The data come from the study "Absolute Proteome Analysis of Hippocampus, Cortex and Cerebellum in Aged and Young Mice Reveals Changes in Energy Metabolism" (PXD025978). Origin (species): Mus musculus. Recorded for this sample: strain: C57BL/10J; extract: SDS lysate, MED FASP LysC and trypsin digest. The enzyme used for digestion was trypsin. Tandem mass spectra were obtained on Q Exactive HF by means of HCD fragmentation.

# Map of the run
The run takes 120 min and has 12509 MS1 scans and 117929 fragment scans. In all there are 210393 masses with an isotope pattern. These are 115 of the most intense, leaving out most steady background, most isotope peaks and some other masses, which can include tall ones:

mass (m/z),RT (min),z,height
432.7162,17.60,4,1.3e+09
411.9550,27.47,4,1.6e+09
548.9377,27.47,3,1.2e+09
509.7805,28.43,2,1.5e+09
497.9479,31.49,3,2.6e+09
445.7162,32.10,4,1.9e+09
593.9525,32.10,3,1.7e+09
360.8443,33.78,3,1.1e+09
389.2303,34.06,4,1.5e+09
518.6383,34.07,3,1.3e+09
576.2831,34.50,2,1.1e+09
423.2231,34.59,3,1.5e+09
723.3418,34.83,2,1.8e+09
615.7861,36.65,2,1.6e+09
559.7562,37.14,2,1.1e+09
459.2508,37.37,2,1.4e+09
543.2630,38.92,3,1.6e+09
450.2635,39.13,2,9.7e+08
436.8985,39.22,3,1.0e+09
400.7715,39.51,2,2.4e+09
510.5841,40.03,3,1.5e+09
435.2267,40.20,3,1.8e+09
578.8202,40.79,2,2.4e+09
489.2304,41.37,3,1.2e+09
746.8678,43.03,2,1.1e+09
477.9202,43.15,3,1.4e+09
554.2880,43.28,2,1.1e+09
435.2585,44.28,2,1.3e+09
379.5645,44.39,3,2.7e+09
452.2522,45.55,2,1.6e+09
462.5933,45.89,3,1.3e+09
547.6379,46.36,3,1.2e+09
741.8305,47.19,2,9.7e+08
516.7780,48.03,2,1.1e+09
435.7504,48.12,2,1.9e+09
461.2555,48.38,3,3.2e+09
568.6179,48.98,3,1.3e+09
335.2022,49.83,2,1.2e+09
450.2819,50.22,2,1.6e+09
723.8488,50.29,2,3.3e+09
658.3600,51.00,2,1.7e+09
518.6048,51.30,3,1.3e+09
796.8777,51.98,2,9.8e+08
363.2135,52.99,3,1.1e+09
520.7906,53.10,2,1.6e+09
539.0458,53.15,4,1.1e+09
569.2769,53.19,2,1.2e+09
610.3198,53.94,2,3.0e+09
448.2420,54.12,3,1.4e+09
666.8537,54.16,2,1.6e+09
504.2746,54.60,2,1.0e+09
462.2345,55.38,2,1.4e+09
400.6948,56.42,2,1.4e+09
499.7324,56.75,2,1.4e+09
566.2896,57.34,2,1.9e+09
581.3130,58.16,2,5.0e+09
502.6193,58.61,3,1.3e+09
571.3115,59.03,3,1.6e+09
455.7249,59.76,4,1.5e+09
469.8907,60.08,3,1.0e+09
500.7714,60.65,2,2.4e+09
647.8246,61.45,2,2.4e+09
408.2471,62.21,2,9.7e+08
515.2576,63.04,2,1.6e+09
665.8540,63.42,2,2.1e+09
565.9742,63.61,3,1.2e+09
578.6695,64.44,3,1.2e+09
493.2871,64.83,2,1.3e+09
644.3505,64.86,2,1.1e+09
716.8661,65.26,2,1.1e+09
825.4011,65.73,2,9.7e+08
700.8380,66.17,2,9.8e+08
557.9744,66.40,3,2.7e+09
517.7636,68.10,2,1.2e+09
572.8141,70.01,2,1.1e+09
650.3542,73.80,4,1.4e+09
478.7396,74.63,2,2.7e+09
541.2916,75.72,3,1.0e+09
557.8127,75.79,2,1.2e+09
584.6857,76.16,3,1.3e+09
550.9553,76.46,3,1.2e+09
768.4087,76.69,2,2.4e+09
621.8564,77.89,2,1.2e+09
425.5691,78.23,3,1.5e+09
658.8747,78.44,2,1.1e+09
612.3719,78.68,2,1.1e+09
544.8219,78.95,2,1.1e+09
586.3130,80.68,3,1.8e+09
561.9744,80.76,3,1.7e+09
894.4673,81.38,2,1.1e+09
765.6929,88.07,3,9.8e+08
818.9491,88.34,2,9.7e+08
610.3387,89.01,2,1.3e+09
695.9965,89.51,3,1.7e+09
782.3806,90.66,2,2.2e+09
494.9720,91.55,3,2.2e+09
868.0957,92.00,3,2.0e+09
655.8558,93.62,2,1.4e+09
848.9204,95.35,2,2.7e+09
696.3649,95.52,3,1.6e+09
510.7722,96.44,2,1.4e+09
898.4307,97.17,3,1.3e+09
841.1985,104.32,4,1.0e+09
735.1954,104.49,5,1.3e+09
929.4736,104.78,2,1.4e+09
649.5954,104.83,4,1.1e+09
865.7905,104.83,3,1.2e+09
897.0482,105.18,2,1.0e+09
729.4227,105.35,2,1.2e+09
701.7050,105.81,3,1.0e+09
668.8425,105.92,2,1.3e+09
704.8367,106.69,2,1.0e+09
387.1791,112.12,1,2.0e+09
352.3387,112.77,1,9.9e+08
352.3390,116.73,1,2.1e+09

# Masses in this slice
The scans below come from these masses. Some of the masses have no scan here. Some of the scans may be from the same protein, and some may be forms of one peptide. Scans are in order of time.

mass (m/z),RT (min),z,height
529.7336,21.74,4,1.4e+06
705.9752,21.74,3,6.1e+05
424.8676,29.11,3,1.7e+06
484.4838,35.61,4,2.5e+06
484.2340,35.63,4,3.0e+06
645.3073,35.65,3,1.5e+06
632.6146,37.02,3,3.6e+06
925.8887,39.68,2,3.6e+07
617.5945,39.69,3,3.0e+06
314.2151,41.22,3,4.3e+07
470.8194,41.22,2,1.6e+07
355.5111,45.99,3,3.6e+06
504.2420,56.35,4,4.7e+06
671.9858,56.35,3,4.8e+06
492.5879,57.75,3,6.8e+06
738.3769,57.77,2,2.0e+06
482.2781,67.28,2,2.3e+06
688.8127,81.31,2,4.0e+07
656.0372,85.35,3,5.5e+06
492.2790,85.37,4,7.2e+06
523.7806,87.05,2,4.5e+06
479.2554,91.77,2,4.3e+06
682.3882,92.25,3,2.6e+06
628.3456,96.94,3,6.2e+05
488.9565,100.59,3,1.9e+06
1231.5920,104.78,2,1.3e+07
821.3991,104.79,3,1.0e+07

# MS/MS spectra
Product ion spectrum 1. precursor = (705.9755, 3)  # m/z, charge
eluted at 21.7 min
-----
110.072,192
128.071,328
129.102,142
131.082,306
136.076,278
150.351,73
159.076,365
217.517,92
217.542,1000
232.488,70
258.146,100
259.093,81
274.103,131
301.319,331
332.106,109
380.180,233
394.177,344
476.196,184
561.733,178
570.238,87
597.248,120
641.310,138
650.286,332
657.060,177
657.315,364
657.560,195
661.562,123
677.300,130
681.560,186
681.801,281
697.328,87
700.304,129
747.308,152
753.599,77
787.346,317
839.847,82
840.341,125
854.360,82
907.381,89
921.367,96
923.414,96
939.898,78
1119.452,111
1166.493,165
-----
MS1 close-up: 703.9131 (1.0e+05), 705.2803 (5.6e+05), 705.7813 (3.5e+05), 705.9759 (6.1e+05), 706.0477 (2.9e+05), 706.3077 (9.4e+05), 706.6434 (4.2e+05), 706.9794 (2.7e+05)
Peptide: RTNYDHYGDAGENQGYQK [high]
Ion assignments: 110.072 = imm H; 129.102 = y1-18; 136.076 = imm Y; 258.146 = y2-17; 394.177 = b6^2; 561.733 = b9^2; 597.248 = b10^2; 650.286 = b5; 700.304 = parent-17^3; 747.308 = b13^2; 787.346 = b6; 839.847 = b15^2; 840.341 = b15^2 iso1; 921.367 = b16^2; 923.414 = y8; 1166.493 = y11

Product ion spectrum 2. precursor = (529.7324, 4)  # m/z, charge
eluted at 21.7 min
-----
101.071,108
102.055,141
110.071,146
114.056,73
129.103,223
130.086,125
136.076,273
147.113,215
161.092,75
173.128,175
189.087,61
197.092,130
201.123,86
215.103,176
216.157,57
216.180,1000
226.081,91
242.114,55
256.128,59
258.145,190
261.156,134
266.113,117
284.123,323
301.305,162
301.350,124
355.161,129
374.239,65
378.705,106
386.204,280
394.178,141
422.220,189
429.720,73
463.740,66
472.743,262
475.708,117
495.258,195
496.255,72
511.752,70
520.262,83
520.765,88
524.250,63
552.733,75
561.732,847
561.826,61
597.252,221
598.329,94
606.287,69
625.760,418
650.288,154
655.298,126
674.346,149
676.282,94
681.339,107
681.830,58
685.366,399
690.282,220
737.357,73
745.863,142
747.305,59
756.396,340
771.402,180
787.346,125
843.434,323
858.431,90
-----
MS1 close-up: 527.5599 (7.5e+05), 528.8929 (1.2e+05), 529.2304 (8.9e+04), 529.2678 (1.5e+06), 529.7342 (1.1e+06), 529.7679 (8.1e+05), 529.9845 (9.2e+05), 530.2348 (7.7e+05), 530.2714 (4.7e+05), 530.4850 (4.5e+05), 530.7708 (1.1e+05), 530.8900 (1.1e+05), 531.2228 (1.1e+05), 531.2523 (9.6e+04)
Same neutral mass as scan 1, at another charge and at about the same time. The peaks in common include scan 1's b5, b6, b6^2, b9^2, b10^2 and b13^2.
Peptide: RTNYDHYGDAGENQGYQK [very high]
Ion assignments: 101.071 = imm Q; 102.055 = imm E; 110.071 = imm H; 129.103 = y1-18; 130.086 = y1-17; 136.076 = imm Y; 147.113 = y1; 258.145 = y2-17; 394.178 = b6^2; 475.708 = b7^2; 495.258 = y4; 552.733 = b9-18^2; 561.732 = b9^2; 597.252 = b10^2; 606.287 = y5-17; 625.760 = b11^2; 650.288 = b5; 690.282 = b12^2; 737.357 = y6; 747.305 = b13^2; 787.346 = b6

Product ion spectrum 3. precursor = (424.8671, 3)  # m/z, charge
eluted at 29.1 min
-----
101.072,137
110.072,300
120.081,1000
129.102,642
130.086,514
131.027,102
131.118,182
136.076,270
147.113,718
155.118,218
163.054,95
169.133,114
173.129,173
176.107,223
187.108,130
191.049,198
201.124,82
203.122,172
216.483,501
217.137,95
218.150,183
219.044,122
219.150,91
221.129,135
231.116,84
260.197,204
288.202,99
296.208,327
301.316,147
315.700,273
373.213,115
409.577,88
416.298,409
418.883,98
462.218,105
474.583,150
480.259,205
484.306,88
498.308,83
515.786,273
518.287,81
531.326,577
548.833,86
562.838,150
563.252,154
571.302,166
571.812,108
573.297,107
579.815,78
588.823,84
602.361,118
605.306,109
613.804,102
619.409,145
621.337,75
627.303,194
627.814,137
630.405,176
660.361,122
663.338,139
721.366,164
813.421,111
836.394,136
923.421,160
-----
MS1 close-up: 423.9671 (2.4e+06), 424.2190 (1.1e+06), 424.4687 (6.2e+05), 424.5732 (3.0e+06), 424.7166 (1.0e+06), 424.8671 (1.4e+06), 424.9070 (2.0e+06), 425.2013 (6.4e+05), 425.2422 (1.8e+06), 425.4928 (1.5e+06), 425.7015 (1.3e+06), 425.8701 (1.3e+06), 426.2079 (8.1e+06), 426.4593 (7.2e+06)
Peptide: FTTSDSCDRIK [very high]
Ion assignments: 120.081 = imm F; 129.102 = y1-18; 130.086 = y1-17; 147.113 = y1; 221.129 = a2; 231.116 = b2-18; 260.197 = y2; 416.298 = y3; 462.218 = y8^2; 531.326 = y4; 721.366 = y6; 836.394 = y7; 923.421 = y8

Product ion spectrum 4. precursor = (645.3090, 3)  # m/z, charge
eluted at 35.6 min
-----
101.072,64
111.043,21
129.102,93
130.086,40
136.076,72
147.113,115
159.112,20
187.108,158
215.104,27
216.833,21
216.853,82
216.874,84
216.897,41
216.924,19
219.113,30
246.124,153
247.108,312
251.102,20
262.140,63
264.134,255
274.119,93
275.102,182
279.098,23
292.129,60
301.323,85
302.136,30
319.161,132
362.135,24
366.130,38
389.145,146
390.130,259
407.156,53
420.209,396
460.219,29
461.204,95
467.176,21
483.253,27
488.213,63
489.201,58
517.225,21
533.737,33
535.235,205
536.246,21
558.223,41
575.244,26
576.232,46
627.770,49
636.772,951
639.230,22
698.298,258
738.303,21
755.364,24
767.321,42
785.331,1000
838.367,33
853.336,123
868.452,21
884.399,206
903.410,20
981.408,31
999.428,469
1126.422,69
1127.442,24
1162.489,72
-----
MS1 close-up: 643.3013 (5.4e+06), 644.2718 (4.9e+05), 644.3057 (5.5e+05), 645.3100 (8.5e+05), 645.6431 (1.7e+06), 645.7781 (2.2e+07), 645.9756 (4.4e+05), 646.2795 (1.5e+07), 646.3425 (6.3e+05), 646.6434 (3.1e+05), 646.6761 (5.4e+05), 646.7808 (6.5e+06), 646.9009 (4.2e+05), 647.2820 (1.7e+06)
Peptide: KPDREEIPMSNMGSNTK [high]
Ion assignments: 129.102 = y1-18; 130.086 = y1-17; 147.113 = y1; 483.253 = b8^2; 533.737 = y10^2; 755.364 = b6; 838.367 = y8; 868.452 = b7; 903.410 = y16^2
Probable co-eluting peptide: QYDVSYDTGDK/2 at m/z 645.78, with 262.140 = y2; 292.129 = b2; 319.161 = y3; 407.156 = b3; 420.209 = y4; 535.235 = y5; 698.298 = y6; 785.331 = y7; 884.399 = y8; 999.428 = y9; 1162.489 = y10

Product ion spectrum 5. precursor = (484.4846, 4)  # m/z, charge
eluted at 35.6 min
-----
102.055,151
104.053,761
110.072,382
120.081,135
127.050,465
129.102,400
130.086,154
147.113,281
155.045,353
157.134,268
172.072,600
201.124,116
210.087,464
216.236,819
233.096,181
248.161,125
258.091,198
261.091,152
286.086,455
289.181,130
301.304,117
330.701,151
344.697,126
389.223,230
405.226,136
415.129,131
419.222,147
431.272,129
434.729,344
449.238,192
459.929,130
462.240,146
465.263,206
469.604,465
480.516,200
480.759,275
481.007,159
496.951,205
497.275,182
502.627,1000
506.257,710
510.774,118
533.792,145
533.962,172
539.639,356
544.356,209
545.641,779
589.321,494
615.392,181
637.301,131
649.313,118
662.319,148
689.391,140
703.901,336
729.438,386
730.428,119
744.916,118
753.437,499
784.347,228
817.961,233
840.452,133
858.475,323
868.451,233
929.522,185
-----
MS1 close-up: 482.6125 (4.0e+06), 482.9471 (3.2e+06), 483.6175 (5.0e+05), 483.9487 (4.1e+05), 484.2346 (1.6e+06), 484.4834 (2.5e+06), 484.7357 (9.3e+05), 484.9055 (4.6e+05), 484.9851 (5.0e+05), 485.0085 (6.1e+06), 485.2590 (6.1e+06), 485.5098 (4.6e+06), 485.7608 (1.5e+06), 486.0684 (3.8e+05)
Peptide: KPDREEIPMSNMGSNTK with an M+1 precursor [high]
Ion assignments: 102.055 = imm E; 104.053 = imm M; 129.102 = y1-18; 130.086 = y1-17; 147.113 = y1; 248.161 = y2; 434.729 = b7^2; 449.238 = y4; 497.275 = b4; 506.257 = y5; 637.301 = y6; 649.313 = b11^2; 840.452 = a7; 868.451 = b7

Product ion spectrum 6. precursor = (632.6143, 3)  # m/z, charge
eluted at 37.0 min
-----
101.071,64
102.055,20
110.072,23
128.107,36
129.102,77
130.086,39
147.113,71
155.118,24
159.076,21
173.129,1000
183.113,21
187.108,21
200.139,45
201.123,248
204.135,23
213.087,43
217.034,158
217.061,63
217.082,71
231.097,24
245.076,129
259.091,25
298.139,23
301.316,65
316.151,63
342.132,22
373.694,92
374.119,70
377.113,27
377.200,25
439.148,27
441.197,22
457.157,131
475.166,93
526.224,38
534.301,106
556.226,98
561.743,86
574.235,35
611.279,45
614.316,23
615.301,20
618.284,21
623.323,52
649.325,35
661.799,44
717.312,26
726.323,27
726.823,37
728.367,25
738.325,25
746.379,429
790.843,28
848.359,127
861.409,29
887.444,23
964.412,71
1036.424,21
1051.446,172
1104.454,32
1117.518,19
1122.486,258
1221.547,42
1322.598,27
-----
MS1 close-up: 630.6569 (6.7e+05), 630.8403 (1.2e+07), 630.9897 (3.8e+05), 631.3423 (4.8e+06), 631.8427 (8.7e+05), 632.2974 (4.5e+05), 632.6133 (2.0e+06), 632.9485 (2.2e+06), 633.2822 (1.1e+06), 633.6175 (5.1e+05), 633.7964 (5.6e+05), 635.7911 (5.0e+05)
Peptide: TVDEETVASCDPDSSRGK [very high]
Ion assignments: 102.055 = imm E; 129.102 = y1-18; 130.086 = y1-17; 147.113 = y1; 159.076 = AS internal; 173.129 = a2; 183.113 = b2-18; 187.108 = y2-17; 201.123 = b2; 204.135 = y2; 213.087 = DP internal; 217.082 = DE-28 internal; 231.097 = ET internal; 245.076 = DE internal; 259.091 = EE internal; 298.139 = b3-18; 316.151 = b3; 373.694 = y7^2; 374.119 = DEE internal; 377.113 = ASCD internal; 475.166 = DEET internal; 526.224 = y10^2; 534.301 = y5; 556.226 = b5-18; 561.743 = y11^2; 574.235 = b5; 611.279 = y12^2; 649.325 = y6; 661.799 = y13^2; 717.312 = y14-18^2; 726.323 = y14^2; 726.823 = y14^2 iso1; 728.367 = y7-18; 746.379 = y7; 790.843 = y15^2; 848.359 = y16^2; 861.409 = y8; 964.412 = y9; 1051.446 = y10; 1122.486 = y11; 1221.547 = y12; 1322.598 = y13

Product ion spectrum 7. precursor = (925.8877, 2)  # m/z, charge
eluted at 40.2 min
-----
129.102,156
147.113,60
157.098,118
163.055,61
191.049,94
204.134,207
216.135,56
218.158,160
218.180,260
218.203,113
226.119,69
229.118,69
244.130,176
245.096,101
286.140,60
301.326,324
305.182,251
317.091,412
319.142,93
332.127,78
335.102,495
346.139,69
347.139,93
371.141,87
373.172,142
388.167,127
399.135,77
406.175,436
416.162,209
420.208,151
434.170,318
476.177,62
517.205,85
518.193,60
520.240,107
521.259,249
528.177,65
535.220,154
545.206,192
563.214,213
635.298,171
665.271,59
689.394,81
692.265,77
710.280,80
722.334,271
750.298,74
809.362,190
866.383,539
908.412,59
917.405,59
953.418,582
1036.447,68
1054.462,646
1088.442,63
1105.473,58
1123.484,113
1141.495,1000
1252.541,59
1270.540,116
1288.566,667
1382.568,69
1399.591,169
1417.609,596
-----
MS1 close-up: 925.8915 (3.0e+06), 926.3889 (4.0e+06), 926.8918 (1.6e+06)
Peptide: SCSGVEFSTSGSSNTDTGK [very high]
Ion assignments: 129.102 = y1-18; 147.113 = y1; 157.098 = GV internal; 163.055 = a2; 191.049 = b2; 204.134 = y2; 226.119 = SGV-18 internal; 229.118 = VE internal; 244.130 = SGV internal; 286.140 = GVE internal; 305.182 = y3; 317.091 = b4-18; 335.102 = b4; 347.139 = CSGV internal; 373.172 = SGVE internal; 406.175 = a5; 416.162 = b5-18; 420.208 = y4; 434.170 = b5; 521.259 = y5; 535.220 = a6; 545.206 = b6-18; 563.214 = b6; 635.298 = y6; 692.265 = b7-18; 710.280 = b7; 722.334 = y7; 809.362 = y8; 866.383 = y9; 953.418 = y10; 1036.447 = y11-18; 1054.462 = y11; 1123.484 = y12-18; 1141.495 = y12; 1288.566 = y13; 1399.591 = y14-18; 1417.609 = y14

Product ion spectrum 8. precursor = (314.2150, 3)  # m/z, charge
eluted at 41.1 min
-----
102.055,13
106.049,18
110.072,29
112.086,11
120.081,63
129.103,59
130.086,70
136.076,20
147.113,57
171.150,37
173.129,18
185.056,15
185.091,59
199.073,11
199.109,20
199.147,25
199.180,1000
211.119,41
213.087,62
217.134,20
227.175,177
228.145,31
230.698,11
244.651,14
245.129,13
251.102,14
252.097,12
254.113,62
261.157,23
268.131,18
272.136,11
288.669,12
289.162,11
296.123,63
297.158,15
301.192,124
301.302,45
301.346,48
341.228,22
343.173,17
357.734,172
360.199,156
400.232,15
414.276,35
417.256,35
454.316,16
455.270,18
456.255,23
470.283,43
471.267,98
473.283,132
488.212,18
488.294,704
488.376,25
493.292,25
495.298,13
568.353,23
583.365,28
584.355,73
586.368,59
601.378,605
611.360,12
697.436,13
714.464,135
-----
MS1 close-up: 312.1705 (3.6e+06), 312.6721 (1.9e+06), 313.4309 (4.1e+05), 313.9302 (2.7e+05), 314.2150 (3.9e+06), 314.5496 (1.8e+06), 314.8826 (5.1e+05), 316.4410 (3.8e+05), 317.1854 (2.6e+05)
Peptide: LILIARNK [very high]
Ion assignments: 112.086 = imm R-17; 129.103 = y1-18; 130.086 = y1-17; 147.113 = y1; 199.180 = a2; 227.175 = b2; 228.145 = AR internal; 244.651 = y4^2; 261.157 = y2; 301.192 = y5^2; 341.228 = IAR internal; 357.734 = y6^2; 400.232 = y3-17; 414.276 = y7^2; 417.256 = y3; 454.316 = LIAR internal; 455.270 = IARN internal; 470.283 = y4-18; 471.267 = y4-17; 488.294 = y4; 584.355 = y5-17; 601.378 = y5; 697.436 = y6-17; 714.464 = y6

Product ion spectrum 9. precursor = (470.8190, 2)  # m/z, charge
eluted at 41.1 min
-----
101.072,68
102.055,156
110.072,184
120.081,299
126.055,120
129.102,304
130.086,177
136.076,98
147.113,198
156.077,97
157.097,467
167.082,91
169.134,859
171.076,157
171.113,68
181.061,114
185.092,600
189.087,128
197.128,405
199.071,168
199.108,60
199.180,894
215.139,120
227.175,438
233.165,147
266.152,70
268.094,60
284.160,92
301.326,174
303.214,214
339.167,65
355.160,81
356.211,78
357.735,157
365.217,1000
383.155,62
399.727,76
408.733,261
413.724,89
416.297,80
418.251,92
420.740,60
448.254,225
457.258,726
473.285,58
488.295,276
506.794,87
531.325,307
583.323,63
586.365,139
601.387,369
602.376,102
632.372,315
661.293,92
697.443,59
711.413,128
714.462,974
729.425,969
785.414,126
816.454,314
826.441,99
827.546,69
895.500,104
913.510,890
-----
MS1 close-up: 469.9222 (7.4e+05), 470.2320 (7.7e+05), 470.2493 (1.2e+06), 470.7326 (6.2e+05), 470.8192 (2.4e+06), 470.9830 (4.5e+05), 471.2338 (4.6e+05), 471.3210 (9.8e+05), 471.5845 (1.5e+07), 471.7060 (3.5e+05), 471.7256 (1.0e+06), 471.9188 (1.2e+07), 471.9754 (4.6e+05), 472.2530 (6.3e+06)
Same neutral mass as scan 8, in a different charge state and at about the same time. Recurring here: that scan's b2, y1, y4, y6 and y6^2.
Peptide: LILIARNK [very high]
Ion assignments: 129.102 = y1-18; 130.086 = y1-17; 147.113 = y1; 199.180 = a2; 227.175 = b2; 357.735 = y6^2; 488.295 = y4; 714.462 = y6; 827.546 = y7
Probable co-eluting peptide: ESSPVPSPTLDRK/3 at m/z 471.58, with 303.214 = y2; 531.325 = y4; 632.372 = y5; 729.425 = y6; 816.454 = y7; 913.510 = y8

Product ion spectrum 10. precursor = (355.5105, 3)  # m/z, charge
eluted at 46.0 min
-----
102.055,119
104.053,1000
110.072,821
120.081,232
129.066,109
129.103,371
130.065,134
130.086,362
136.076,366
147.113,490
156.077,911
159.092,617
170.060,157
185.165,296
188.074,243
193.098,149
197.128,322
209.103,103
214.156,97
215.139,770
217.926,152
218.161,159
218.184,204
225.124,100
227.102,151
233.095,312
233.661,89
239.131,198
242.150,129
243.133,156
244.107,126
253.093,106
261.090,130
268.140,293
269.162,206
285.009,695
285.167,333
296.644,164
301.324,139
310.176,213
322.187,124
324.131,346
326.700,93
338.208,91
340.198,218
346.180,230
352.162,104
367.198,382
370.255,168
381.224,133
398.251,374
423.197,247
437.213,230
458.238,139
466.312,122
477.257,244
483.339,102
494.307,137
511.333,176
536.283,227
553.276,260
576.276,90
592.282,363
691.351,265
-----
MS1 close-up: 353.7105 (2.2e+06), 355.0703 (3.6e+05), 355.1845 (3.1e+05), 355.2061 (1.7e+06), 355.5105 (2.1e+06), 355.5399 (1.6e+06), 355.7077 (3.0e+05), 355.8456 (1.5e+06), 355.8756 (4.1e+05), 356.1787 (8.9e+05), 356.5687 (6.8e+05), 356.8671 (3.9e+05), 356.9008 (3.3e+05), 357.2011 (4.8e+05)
Peptide: MEIVDHALH [very high]
Ion assignments: 102.055 = imm E; 104.053 = imm M; 110.072 = imm H; 156.077 = y1; 233.095 = a2; 239.131 = y4^2; 261.090 = b2; 269.162 = y2; 296.644 = y5^2; 322.187 = y3-18; 324.131 = DHA internal; 340.198 = y3; 346.180 = y6^2; 352.162 = VDH internal; 423.197 = VDHA internal; 437.213 = DHAL internal; 458.238 = y8-18^2; 477.257 = y4; 592.282 = y5; 691.351 = y6

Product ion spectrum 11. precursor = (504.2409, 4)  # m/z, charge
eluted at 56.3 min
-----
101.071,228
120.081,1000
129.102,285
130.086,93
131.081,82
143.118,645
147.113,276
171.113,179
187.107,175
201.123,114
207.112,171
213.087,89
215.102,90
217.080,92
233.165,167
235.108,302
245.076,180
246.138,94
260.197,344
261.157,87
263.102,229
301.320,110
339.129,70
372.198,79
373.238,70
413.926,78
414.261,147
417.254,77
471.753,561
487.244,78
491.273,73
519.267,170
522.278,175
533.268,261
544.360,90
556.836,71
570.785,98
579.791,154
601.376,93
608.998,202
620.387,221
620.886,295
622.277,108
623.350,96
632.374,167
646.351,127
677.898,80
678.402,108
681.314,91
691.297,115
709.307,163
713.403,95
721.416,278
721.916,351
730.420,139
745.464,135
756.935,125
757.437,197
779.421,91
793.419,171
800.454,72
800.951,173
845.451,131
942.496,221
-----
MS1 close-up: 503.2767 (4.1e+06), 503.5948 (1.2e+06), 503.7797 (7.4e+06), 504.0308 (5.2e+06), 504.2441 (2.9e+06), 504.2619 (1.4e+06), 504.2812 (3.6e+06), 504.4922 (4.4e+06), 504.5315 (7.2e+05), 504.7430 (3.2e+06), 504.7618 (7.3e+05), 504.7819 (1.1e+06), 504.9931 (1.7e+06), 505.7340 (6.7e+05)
Peptide: GRGTFCSFDTPDEAIRNK [very high]
Ion assignments: 120.081 = imm F; 129.102 = y1-18; 130.086 = y1-17; 131.081 = y2^2; 147.113 = y1; 261.157 = y2; 372.198 = b4; 417.254 = y3; 471.753 = y8^2; 491.273 = a5; 519.267 = b5; 522.278 = y9^2; 570.785 = y10-18^2; 579.791 = y10^2; 601.376 = y5; 622.277 = b6; 681.314 = a7; 691.297 = b7-18; 709.307 = b7; 730.420 = y6; 845.451 = y7; 942.496 = y8

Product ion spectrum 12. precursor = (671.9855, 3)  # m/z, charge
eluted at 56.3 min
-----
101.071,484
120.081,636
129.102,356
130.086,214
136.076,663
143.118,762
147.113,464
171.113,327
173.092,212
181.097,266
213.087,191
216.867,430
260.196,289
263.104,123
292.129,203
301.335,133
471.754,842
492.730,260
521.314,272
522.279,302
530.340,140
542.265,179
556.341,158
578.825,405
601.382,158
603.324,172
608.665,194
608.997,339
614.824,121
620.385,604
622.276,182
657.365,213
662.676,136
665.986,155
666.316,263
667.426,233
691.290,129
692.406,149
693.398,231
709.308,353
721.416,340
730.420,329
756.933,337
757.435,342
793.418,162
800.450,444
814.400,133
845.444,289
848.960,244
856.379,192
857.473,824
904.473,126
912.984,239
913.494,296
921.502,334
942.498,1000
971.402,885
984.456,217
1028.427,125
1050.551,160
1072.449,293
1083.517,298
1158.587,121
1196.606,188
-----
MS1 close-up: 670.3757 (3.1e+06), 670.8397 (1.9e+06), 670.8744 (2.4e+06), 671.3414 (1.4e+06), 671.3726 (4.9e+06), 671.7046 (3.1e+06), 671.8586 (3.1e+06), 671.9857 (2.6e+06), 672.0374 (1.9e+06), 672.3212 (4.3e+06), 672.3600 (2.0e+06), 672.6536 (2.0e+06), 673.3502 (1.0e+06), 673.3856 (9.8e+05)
Same neutral mass as scan 11, in a different charge state and at about the same time. The peaks in common include scan 11's b7, y1, y5, y6, y7, y8, y8^2 and y9^2.
Peptide: GRGTFCSFDTPDEAIRNK [very high]
Ion assignments: 120.081 = imm F; 129.102 = y1-18; 130.086 = y1-17; 147.113 = y1; 471.754 = y8^2; 522.279 = y9^2; 530.340 = y4; 601.382 = y5; 622.276 = b6; 665.986 = parent-18^3; 666.316 = parent-17^3; 709.308 = b7; 730.420 = y6; 845.444 = y7; 856.379 = b8; 942.498 = y8; 971.402 = b9; 1072.449 = b10

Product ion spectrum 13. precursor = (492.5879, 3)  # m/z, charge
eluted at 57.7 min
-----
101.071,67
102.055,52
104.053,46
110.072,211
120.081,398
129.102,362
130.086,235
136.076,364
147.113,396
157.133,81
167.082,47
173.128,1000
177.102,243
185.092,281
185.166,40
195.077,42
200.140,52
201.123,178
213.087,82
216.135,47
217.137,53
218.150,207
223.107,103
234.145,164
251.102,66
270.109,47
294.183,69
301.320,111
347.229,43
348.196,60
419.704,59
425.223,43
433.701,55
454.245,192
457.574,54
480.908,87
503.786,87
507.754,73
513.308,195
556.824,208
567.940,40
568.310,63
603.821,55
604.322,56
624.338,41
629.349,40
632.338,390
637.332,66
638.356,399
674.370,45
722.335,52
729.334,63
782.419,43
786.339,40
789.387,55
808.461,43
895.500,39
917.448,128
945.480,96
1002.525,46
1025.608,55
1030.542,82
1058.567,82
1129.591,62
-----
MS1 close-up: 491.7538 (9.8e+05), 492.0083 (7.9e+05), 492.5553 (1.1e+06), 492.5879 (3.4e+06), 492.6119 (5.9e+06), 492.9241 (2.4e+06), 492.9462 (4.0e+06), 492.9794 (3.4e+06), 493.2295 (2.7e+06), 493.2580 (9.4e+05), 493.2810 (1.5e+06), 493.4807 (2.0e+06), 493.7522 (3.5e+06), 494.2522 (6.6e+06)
Peptide: DPGAEDRFIQISK [very high]
Ion assignments: 101.071 = imm Q; 102.055 = imm E; 120.081 = imm F; 129.102 = y1-18; 130.086 = y1-17; 147.113 = y1; 185.092 = a2; 195.077 = b2-18; 213.087 = b2; 216.135 = y2-18; 234.145 = y2; 270.109 = b3; 347.229 = y3; 454.245 = y12^3; 503.786 = y8^2; 568.310 = y9^2; 603.821 = y10^2; 604.322 = y10^2 iso1; 632.338 = y11^2

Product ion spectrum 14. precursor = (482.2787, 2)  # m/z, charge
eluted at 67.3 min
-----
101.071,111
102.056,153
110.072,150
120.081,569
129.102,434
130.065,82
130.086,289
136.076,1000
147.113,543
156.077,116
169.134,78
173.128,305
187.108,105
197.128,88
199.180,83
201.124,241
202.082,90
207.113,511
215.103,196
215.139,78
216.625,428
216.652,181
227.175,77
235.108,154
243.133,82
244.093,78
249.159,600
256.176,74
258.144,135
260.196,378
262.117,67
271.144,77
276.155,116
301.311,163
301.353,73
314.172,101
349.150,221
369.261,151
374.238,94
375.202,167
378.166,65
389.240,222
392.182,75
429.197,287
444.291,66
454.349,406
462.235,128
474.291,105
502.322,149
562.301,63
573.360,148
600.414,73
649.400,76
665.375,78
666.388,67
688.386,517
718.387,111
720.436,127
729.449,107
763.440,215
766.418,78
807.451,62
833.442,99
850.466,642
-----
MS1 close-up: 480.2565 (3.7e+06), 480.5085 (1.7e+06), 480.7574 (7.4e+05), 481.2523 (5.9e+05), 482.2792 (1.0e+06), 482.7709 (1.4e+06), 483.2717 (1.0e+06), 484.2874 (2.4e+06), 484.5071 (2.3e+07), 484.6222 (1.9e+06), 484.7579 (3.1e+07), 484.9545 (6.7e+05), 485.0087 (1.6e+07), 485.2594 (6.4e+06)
Peptide: ISNFLLEK [very high]
Ion assignments: 102.056 = imm E; 120.081 = imm F; 129.102 = y1-18; 130.086 = y1-17; 147.113 = y1; 173.128 = a2; 201.124 = b2; 258.144 = y2-18; 276.155 = y2; 349.150 = SNF internal; 375.202 = NFL internal; 389.240 = y3; 462.235 = b4; 502.322 = y4; 763.440 = y6; 833.442 = y7-17; 850.466 = y7

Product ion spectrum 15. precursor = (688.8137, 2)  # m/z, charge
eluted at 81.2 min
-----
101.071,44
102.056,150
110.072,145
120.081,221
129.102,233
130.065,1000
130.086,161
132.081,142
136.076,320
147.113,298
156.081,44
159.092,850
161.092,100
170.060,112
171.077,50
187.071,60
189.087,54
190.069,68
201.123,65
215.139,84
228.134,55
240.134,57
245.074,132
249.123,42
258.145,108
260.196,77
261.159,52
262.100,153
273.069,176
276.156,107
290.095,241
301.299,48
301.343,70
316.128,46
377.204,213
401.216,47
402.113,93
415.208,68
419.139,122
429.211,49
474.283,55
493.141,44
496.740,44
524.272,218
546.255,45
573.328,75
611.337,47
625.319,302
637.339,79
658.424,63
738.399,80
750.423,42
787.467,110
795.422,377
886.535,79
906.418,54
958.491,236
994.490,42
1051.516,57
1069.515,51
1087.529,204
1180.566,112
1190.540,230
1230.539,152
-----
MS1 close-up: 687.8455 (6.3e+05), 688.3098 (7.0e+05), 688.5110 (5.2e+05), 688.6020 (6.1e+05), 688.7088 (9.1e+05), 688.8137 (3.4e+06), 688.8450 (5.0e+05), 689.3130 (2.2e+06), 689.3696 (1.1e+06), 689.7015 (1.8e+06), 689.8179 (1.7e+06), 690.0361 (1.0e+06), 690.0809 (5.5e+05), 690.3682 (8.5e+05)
Peptide: WCEYGLTFTEK [very high]
Ion assignments: 102.056 = imm E; 120.081 = imm F; 129.102 = y1-18; 130.086 = y1-17; 136.076 = imm Y; 147.113 = y1; 159.092 = imm W; 215.139 = LT internal; 249.123 = TF internal; 258.145 = y2-18; 262.100 = a2; 276.156 = y2; 290.095 = b2; 377.204 = y3; 419.139 = b3; 524.272 = y4; 625.319 = y5; 738.399 = y6; 795.422 = y7; 958.491 = y8; 1069.515 = y9-18; 1087.529 = y9; 1190.540 = y10

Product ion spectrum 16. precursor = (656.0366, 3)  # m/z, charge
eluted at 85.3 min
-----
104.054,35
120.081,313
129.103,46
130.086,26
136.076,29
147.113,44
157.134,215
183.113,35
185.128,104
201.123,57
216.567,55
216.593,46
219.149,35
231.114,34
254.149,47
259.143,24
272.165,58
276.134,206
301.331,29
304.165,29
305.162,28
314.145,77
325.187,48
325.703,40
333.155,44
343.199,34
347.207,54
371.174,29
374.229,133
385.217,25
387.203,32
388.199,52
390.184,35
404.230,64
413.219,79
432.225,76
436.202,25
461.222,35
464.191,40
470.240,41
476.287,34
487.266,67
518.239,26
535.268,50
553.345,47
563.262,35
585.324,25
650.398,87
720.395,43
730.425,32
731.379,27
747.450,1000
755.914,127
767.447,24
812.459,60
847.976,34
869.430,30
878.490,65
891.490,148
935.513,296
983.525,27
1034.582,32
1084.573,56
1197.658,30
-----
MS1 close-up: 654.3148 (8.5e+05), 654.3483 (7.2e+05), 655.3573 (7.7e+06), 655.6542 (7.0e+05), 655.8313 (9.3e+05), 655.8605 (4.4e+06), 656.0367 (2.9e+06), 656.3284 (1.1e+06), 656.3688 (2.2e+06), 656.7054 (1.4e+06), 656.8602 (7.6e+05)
Peptide: ALSAIAELLTSEHERVVK [very high]
Ion assignments: 129.103 = y1-18; 130.086 = y1-17; 147.113 = y1; 157.134 = a2; 185.128 = b2; 254.149 = b3-18; 325.187 = b4-18; 343.199 = b4; 385.217 = ERV internal; 720.395 = y12^2; 755.914 = y13^2; 767.447 = y6; 812.459 = y14^2; 847.976 = y15^2; 878.490 = y7-18; 891.490 = y16^2; 983.525 = y8; 1084.573 = y9; 1197.658 = y10
Probable co-eluting peptide: AGFVGMPPPALPR/2 at m/z 655.36, with 276.134 = b3; 432.225 = b5; 553.345 = y5; 563.262 = b6; 650.398 = y6; 747.450 = y7; 935.513 = y9; 1034.582 = y10

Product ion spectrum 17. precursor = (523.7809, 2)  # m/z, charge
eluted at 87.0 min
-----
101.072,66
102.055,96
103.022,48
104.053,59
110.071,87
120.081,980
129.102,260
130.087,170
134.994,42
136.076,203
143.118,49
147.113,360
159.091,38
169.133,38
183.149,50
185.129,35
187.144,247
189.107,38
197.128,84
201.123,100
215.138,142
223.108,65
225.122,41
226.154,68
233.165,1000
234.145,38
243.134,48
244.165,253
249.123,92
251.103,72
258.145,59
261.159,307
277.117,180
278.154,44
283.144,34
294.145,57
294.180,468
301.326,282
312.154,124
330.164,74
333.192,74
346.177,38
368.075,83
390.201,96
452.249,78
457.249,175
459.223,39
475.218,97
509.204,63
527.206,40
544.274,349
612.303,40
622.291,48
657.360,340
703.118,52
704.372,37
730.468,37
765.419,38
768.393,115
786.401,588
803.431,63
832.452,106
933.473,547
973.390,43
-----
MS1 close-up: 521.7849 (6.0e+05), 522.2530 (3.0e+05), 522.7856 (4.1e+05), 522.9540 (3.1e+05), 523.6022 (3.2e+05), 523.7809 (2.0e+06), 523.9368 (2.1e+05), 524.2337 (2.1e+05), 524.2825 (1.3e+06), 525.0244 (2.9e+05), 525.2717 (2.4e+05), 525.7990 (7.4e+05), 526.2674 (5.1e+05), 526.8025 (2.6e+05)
Peptide: IVCDLIENK [low]
Ion assignments: 102.055 = imm E; 129.102 = y1-18; 130.087 = y1-17; 147.113 = y1; 261.159 = y2; 390.201 = y3; 544.274 = b5; 657.360 = b6; 768.393 = b7-18; 786.401 = b7; 933.473 = y8

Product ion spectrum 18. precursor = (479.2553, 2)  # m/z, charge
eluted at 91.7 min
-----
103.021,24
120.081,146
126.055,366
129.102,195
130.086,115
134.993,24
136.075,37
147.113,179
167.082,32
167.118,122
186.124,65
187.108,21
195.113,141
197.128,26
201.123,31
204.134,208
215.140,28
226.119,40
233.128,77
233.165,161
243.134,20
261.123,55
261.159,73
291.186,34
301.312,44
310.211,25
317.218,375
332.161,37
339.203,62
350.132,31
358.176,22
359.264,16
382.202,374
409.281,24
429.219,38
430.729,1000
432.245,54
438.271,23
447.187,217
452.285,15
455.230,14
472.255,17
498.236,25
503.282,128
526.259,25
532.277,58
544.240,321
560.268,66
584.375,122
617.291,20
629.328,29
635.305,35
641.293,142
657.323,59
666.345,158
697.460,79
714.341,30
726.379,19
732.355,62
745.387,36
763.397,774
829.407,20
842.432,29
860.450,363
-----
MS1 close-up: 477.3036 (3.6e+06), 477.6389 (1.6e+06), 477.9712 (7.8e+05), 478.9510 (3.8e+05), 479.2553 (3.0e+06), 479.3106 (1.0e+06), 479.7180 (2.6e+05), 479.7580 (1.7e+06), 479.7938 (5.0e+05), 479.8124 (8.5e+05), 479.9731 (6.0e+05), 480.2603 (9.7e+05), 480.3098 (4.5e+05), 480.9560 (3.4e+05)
Peptide: PPPYADLGK [very high]
Ion assignments: 129.102 = y1-18; 130.086 = y1-17; 136.075 = imm Y; 147.113 = y1; 167.118 = a2; 186.124 = y2-18; 187.108 = y2-17; 195.113 = b2; 204.134 = y2; 233.128 = PY-28 internal; 261.123 = PY internal; 317.218 = y3; 332.161 = PYA internal; 350.132 = YAD internal; 358.176 = PPY internal; 382.202 = y7^2; 430.729 = y8^2; 432.245 = y4; 447.187 = PYAD internal; 455.230 = b4; 503.282 = y5; 544.240 = PPYAD internal; 560.268 = PYADL internal; 617.291 = PYADLG internal; 641.293 = b6; 657.323 = PPYADL internal; 666.345 = y6; 745.387 = y7-18; 763.397 = y7; 860.450 = y8

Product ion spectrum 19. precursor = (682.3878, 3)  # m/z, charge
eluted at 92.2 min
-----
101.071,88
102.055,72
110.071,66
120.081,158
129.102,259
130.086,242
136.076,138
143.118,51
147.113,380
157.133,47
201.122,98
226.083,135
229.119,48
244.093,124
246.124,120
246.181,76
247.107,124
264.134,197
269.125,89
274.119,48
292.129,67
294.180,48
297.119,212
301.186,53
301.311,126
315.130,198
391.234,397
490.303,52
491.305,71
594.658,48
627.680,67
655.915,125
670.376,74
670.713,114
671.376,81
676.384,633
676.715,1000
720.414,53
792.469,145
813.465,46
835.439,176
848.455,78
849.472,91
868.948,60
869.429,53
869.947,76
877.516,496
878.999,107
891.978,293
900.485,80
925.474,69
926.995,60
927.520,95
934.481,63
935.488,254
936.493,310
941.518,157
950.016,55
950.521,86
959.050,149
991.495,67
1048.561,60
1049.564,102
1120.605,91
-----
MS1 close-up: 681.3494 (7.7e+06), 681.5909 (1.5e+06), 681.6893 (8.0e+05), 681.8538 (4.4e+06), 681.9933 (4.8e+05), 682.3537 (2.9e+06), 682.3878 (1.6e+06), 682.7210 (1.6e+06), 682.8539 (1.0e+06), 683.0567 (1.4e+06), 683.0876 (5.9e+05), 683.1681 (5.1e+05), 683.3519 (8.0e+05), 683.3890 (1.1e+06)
Peptide: QYGITGDNVRRELLALVK [high]
Ion assignments: 101.071 = a1; 102.055 = imm E; 129.102 = y1-18; 130.086 = y1-17; 136.076 = imm Y; 147.113 = y1; 246.181 = y2; 264.134 = a2; 274.119 = b2-18; 292.129 = b2; 655.915 = y11^2; 676.384 = parent-18^3; 676.715 = parent-17^3; 792.469 = y14^2; 835.439 = b15-17^2; 877.516 = y16^2; 891.978 = b16-17^2; 900.485 = b16^2; 941.518 = b17-17^2; 950.016 = b17^2; 950.521 = b17^2 iso1; 959.050 = y17^2

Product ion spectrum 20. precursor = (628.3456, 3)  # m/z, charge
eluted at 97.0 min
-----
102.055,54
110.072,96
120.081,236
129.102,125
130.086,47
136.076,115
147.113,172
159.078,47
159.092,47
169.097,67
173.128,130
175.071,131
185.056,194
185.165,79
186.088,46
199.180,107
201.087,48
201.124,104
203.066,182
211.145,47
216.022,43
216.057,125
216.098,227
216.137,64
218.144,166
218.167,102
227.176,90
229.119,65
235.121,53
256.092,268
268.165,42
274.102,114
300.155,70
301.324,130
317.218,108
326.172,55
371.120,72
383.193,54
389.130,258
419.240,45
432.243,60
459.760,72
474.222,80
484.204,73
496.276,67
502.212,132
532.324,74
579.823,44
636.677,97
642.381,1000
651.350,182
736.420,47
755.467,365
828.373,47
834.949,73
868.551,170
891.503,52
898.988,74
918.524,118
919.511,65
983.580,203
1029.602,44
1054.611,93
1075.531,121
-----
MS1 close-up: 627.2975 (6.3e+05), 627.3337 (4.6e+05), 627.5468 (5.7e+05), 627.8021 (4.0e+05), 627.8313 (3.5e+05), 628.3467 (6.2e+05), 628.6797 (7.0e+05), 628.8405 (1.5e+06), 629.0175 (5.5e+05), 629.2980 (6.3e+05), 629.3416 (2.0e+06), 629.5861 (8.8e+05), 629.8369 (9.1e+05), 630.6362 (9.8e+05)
Peptide: PHALLFGQTPAVPLMYK [high]
Ion assignments: 110.072 = imm H; 120.081 = imm F; 129.102 = y1-18; 130.086 = y1-17; 136.076 = imm Y; 147.113 = y1; 235.121 = b2; 419.240 = b4; 459.760 = y8^2; 532.324 = b5; 651.350 = y5; 736.420 = b7; 918.524 = y8

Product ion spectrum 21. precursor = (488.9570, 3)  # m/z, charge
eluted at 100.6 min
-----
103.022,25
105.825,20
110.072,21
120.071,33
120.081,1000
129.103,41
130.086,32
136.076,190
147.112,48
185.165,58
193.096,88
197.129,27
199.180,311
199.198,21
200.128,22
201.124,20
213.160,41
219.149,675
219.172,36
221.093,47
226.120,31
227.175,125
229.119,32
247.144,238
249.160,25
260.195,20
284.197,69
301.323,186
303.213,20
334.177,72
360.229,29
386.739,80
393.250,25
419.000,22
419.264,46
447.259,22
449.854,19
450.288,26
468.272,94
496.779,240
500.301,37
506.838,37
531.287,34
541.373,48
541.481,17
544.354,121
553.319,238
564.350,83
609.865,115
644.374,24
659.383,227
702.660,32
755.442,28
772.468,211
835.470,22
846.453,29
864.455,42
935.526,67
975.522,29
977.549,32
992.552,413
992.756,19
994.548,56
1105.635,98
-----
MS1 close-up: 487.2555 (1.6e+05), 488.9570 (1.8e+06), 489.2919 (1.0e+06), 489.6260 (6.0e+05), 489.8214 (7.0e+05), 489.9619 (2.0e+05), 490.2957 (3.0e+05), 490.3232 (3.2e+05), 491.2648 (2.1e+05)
Peptide: FVLLGYLDQLRK [very high]
Ion assignments: 120.081 = imm F; 129.103 = y1-18; 130.086 = y1-17; 136.076 = imm Y; 147.112 = y1; 185.165 = VL-28 internal; 193.096 = GY-28 internal; 199.180 = LL-28 internal; 201.124 = LD-28 internal; 213.160 = VL internal; 219.149 = a2; 221.093 = GY internal; 227.175 = LL internal; 229.119 = LD internal; 247.144 = b2; 284.197 = LLG internal; 303.213 = y2; 334.177 = LGY internal; 360.229 = b3; 386.739 = y6^2; 447.259 = LLGY internal; 468.272 = y7^2; 496.779 = y8^2; 544.354 = y4; 553.319 = y9^2; 609.865 = y10^2; 659.383 = y5; 755.442 = y6-17; 772.468 = y6; 935.526 = y7; 975.522 = y8-17; 992.552 = y8; 1105.635 = y9

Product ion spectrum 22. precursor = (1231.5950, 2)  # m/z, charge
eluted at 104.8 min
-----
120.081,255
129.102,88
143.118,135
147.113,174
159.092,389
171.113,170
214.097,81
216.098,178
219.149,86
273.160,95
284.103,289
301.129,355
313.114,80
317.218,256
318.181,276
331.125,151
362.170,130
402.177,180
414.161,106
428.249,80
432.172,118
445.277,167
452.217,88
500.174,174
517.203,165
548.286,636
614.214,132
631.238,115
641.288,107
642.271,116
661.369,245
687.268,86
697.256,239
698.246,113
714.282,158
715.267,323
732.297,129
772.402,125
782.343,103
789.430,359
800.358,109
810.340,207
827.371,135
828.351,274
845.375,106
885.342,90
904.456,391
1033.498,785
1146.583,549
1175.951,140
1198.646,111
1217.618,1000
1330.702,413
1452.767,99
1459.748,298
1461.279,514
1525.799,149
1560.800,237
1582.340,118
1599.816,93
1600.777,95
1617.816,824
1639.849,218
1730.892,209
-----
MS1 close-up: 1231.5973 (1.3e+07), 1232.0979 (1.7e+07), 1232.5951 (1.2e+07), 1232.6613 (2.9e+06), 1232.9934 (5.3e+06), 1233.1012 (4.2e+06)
Peptide: WNTDNTLGTEIAIEDQICQGLK [very high]
Ion assignments: 129.102 = y1-18; 143.118 = LG-28 internal; 147.113 = y1; 159.092 = imm W; 171.113 = LG internal; 216.098 = NT internal; 284.103 = b2-17; 301.129 = b2; 313.114 = NTD-18 internal; 317.218 = y3; 331.125 = NTD internal; 402.177 = b3; 428.249 = y4-17; 432.172 = TDNT internal; 445.277 = y4; 500.174 = b4-17; 517.203 = b4; 548.286 = y5; 661.369 = y6; 714.282 = b6-18; 715.267 = b6-17; 732.297 = b6; 772.402 = y7-17; 789.430 = y7; 827.371 = b7-18; 828.351 = b7-17; 845.375 = b7; 904.456 = y8; 1033.498 = y9; 1146.583 = y10; 1217.618 = y11; 1330.702 = y12; 1459.748 = y13; 1560.800 = y14; 1599.816 = y15-18; 1600.777 = y15-17; 1617.816 = y15; 1730.892 = y16

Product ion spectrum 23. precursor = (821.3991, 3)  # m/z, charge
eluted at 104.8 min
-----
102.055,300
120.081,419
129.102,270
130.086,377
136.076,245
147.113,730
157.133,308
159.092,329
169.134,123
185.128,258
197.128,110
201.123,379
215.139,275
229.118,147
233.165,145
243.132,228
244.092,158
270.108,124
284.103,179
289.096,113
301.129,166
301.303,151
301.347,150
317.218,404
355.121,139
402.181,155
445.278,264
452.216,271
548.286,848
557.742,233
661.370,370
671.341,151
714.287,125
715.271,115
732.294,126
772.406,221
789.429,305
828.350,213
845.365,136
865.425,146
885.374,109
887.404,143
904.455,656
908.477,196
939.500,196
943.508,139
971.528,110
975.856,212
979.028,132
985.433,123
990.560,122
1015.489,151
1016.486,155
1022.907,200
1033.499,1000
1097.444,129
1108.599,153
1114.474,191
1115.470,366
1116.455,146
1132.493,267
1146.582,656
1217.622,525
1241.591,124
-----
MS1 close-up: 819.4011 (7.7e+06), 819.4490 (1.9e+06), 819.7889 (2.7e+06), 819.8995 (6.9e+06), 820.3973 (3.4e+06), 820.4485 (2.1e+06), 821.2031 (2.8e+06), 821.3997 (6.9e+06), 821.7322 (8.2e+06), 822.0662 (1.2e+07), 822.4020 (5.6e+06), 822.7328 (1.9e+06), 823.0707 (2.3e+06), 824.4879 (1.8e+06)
The same neutral mass as scan 22, at another charge and at about the same time. The peaks in common include that scan's y4, y5, y6, y7, y8, y9, y10 and y11.
Peptide: WNTDNTLGTEIAIEDQICQGLK [very high]
Ion assignments: 102.055 = imm E; 129.102 = y1-18; 130.086 = y1-17; 147.113 = y1; 157.133 = IA-28 internal; 159.092 = imm W; 185.128 = IA internal; 197.128 = TL-18 internal; 215.139 = TL internal; 243.132 = EI internal; 244.092 = DQ internal; 284.103 = b2-17; 289.096 = CQG internal; 301.129 = b2; 317.218 = y3; 402.181 = b3; 445.278 = y4; 548.286 = y5; 661.370 = y6; 714.287 = b6-18; 715.271 = b6-17; 732.294 = b6; 772.406 = y7-17; 789.429 = y7; 828.350 = b7-17; 885.374 = b8-17; 904.455 = y8; 985.433 = b9-18; 1015.489 = y9-18; 1016.486 = y9-18 iso1; 1033.499 = y9; 1114.474 = b10-18; 1115.470 = b10-17; 1132.493 = b10; 1146.582 = y10; 1217.622 = y11

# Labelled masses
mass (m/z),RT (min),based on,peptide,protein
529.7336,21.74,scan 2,RTNYDHYGDAGENQGYQK,Dnajc16
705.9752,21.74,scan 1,RTNYDHYGDAGENQGYQK,Dnajc16
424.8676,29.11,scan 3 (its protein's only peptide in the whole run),FTTSDSCDRIK,Tle5 (rests on one peptide)
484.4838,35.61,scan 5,KPDREEIPMSNMGSNTK with an M+1 precursor,Ctnnd1
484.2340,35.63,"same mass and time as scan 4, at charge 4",KPDREEIPMSNMGSNTK,Ctnnd1
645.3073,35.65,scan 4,KPDREEIPMSNMGSNTK,Ctnnd1
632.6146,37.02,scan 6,TVDEETVASCDPDSSRGK,Dnajc16
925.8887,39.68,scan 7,SCSGVEFSTSGSSNTDTGK,Vdac2
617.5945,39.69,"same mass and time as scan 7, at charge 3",SCSGVEFSTSGSSNTDTGK,Vdac2
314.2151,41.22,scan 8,LILIARNK,Abat
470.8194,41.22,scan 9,LILIARNK,Abat
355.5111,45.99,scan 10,MEIVDHALH,Ctnnd1
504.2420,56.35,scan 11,GRGTFCSFDTPDEAIRNK,Abat
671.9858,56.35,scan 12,GRGTFCSFDTPDEAIRNK,Abat
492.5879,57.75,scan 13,DPGAEDRFIQISK,Dnajc16
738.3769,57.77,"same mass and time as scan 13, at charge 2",DPGAEDRFIQISK,Dnajc16
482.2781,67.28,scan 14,ISNFLLEK,Myo1f (or a close relative)
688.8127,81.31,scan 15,WCEYGLTFTEK,Vdac2
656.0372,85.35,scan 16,ALSAIAELLTSEHERVVK,Ctnnd1
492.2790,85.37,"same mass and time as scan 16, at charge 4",ALSAIAELLTSEHERVVK,Ctnnd1
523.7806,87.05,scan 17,IVCDLIENK (uncertain),"Myo1f, if the peptide is right"
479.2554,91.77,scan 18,PPPYADLGK,Vdac2
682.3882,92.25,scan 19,QYGITGDNVRRELLALVK,Cdk5rap3
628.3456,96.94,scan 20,PHALLFGQTPAVPLMYK,Dnajc16
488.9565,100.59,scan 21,FVLLGYLDQLRK,Dnajc16
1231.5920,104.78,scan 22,WNTDNTLGTEIAIEDQICQGLK,Vdac2
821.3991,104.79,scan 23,WNTDNTLGTEIAIEDQICQGLK,Vdac2

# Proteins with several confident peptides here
- Scans 1, 2, 6, 13, 20 and 21: 5 peptides of DnaJ homolog subfamily C member 16 (Dnajc16, Q80TN4). These scans cover residues 63-75, 86-103, 270-286, 474-485 and 714-731 of its 772 residues.
- Scans 4, 5, 10 and 16: 3 peptides of Catenin delta-1 (Ctnnd1, P30999). These scans cover residues 487-495, 711-728 and 882-898 of its 938 residues.
- Scans 7, 15, 18, 22 and 23: 4 peptides of Non-selective voltage-gated ion channel VDAC2 (Vdac2, Q60930). These scans cover residues 16-24, 47-65 and 76-108 of its 295 residues.
- Scans 8, 9, 11 and 12: 2 peptides of 4-aminobutyrate aminotransferase, mitochondrial (Abat, P61922). These scans cover residues 435-460 of its 500 residues.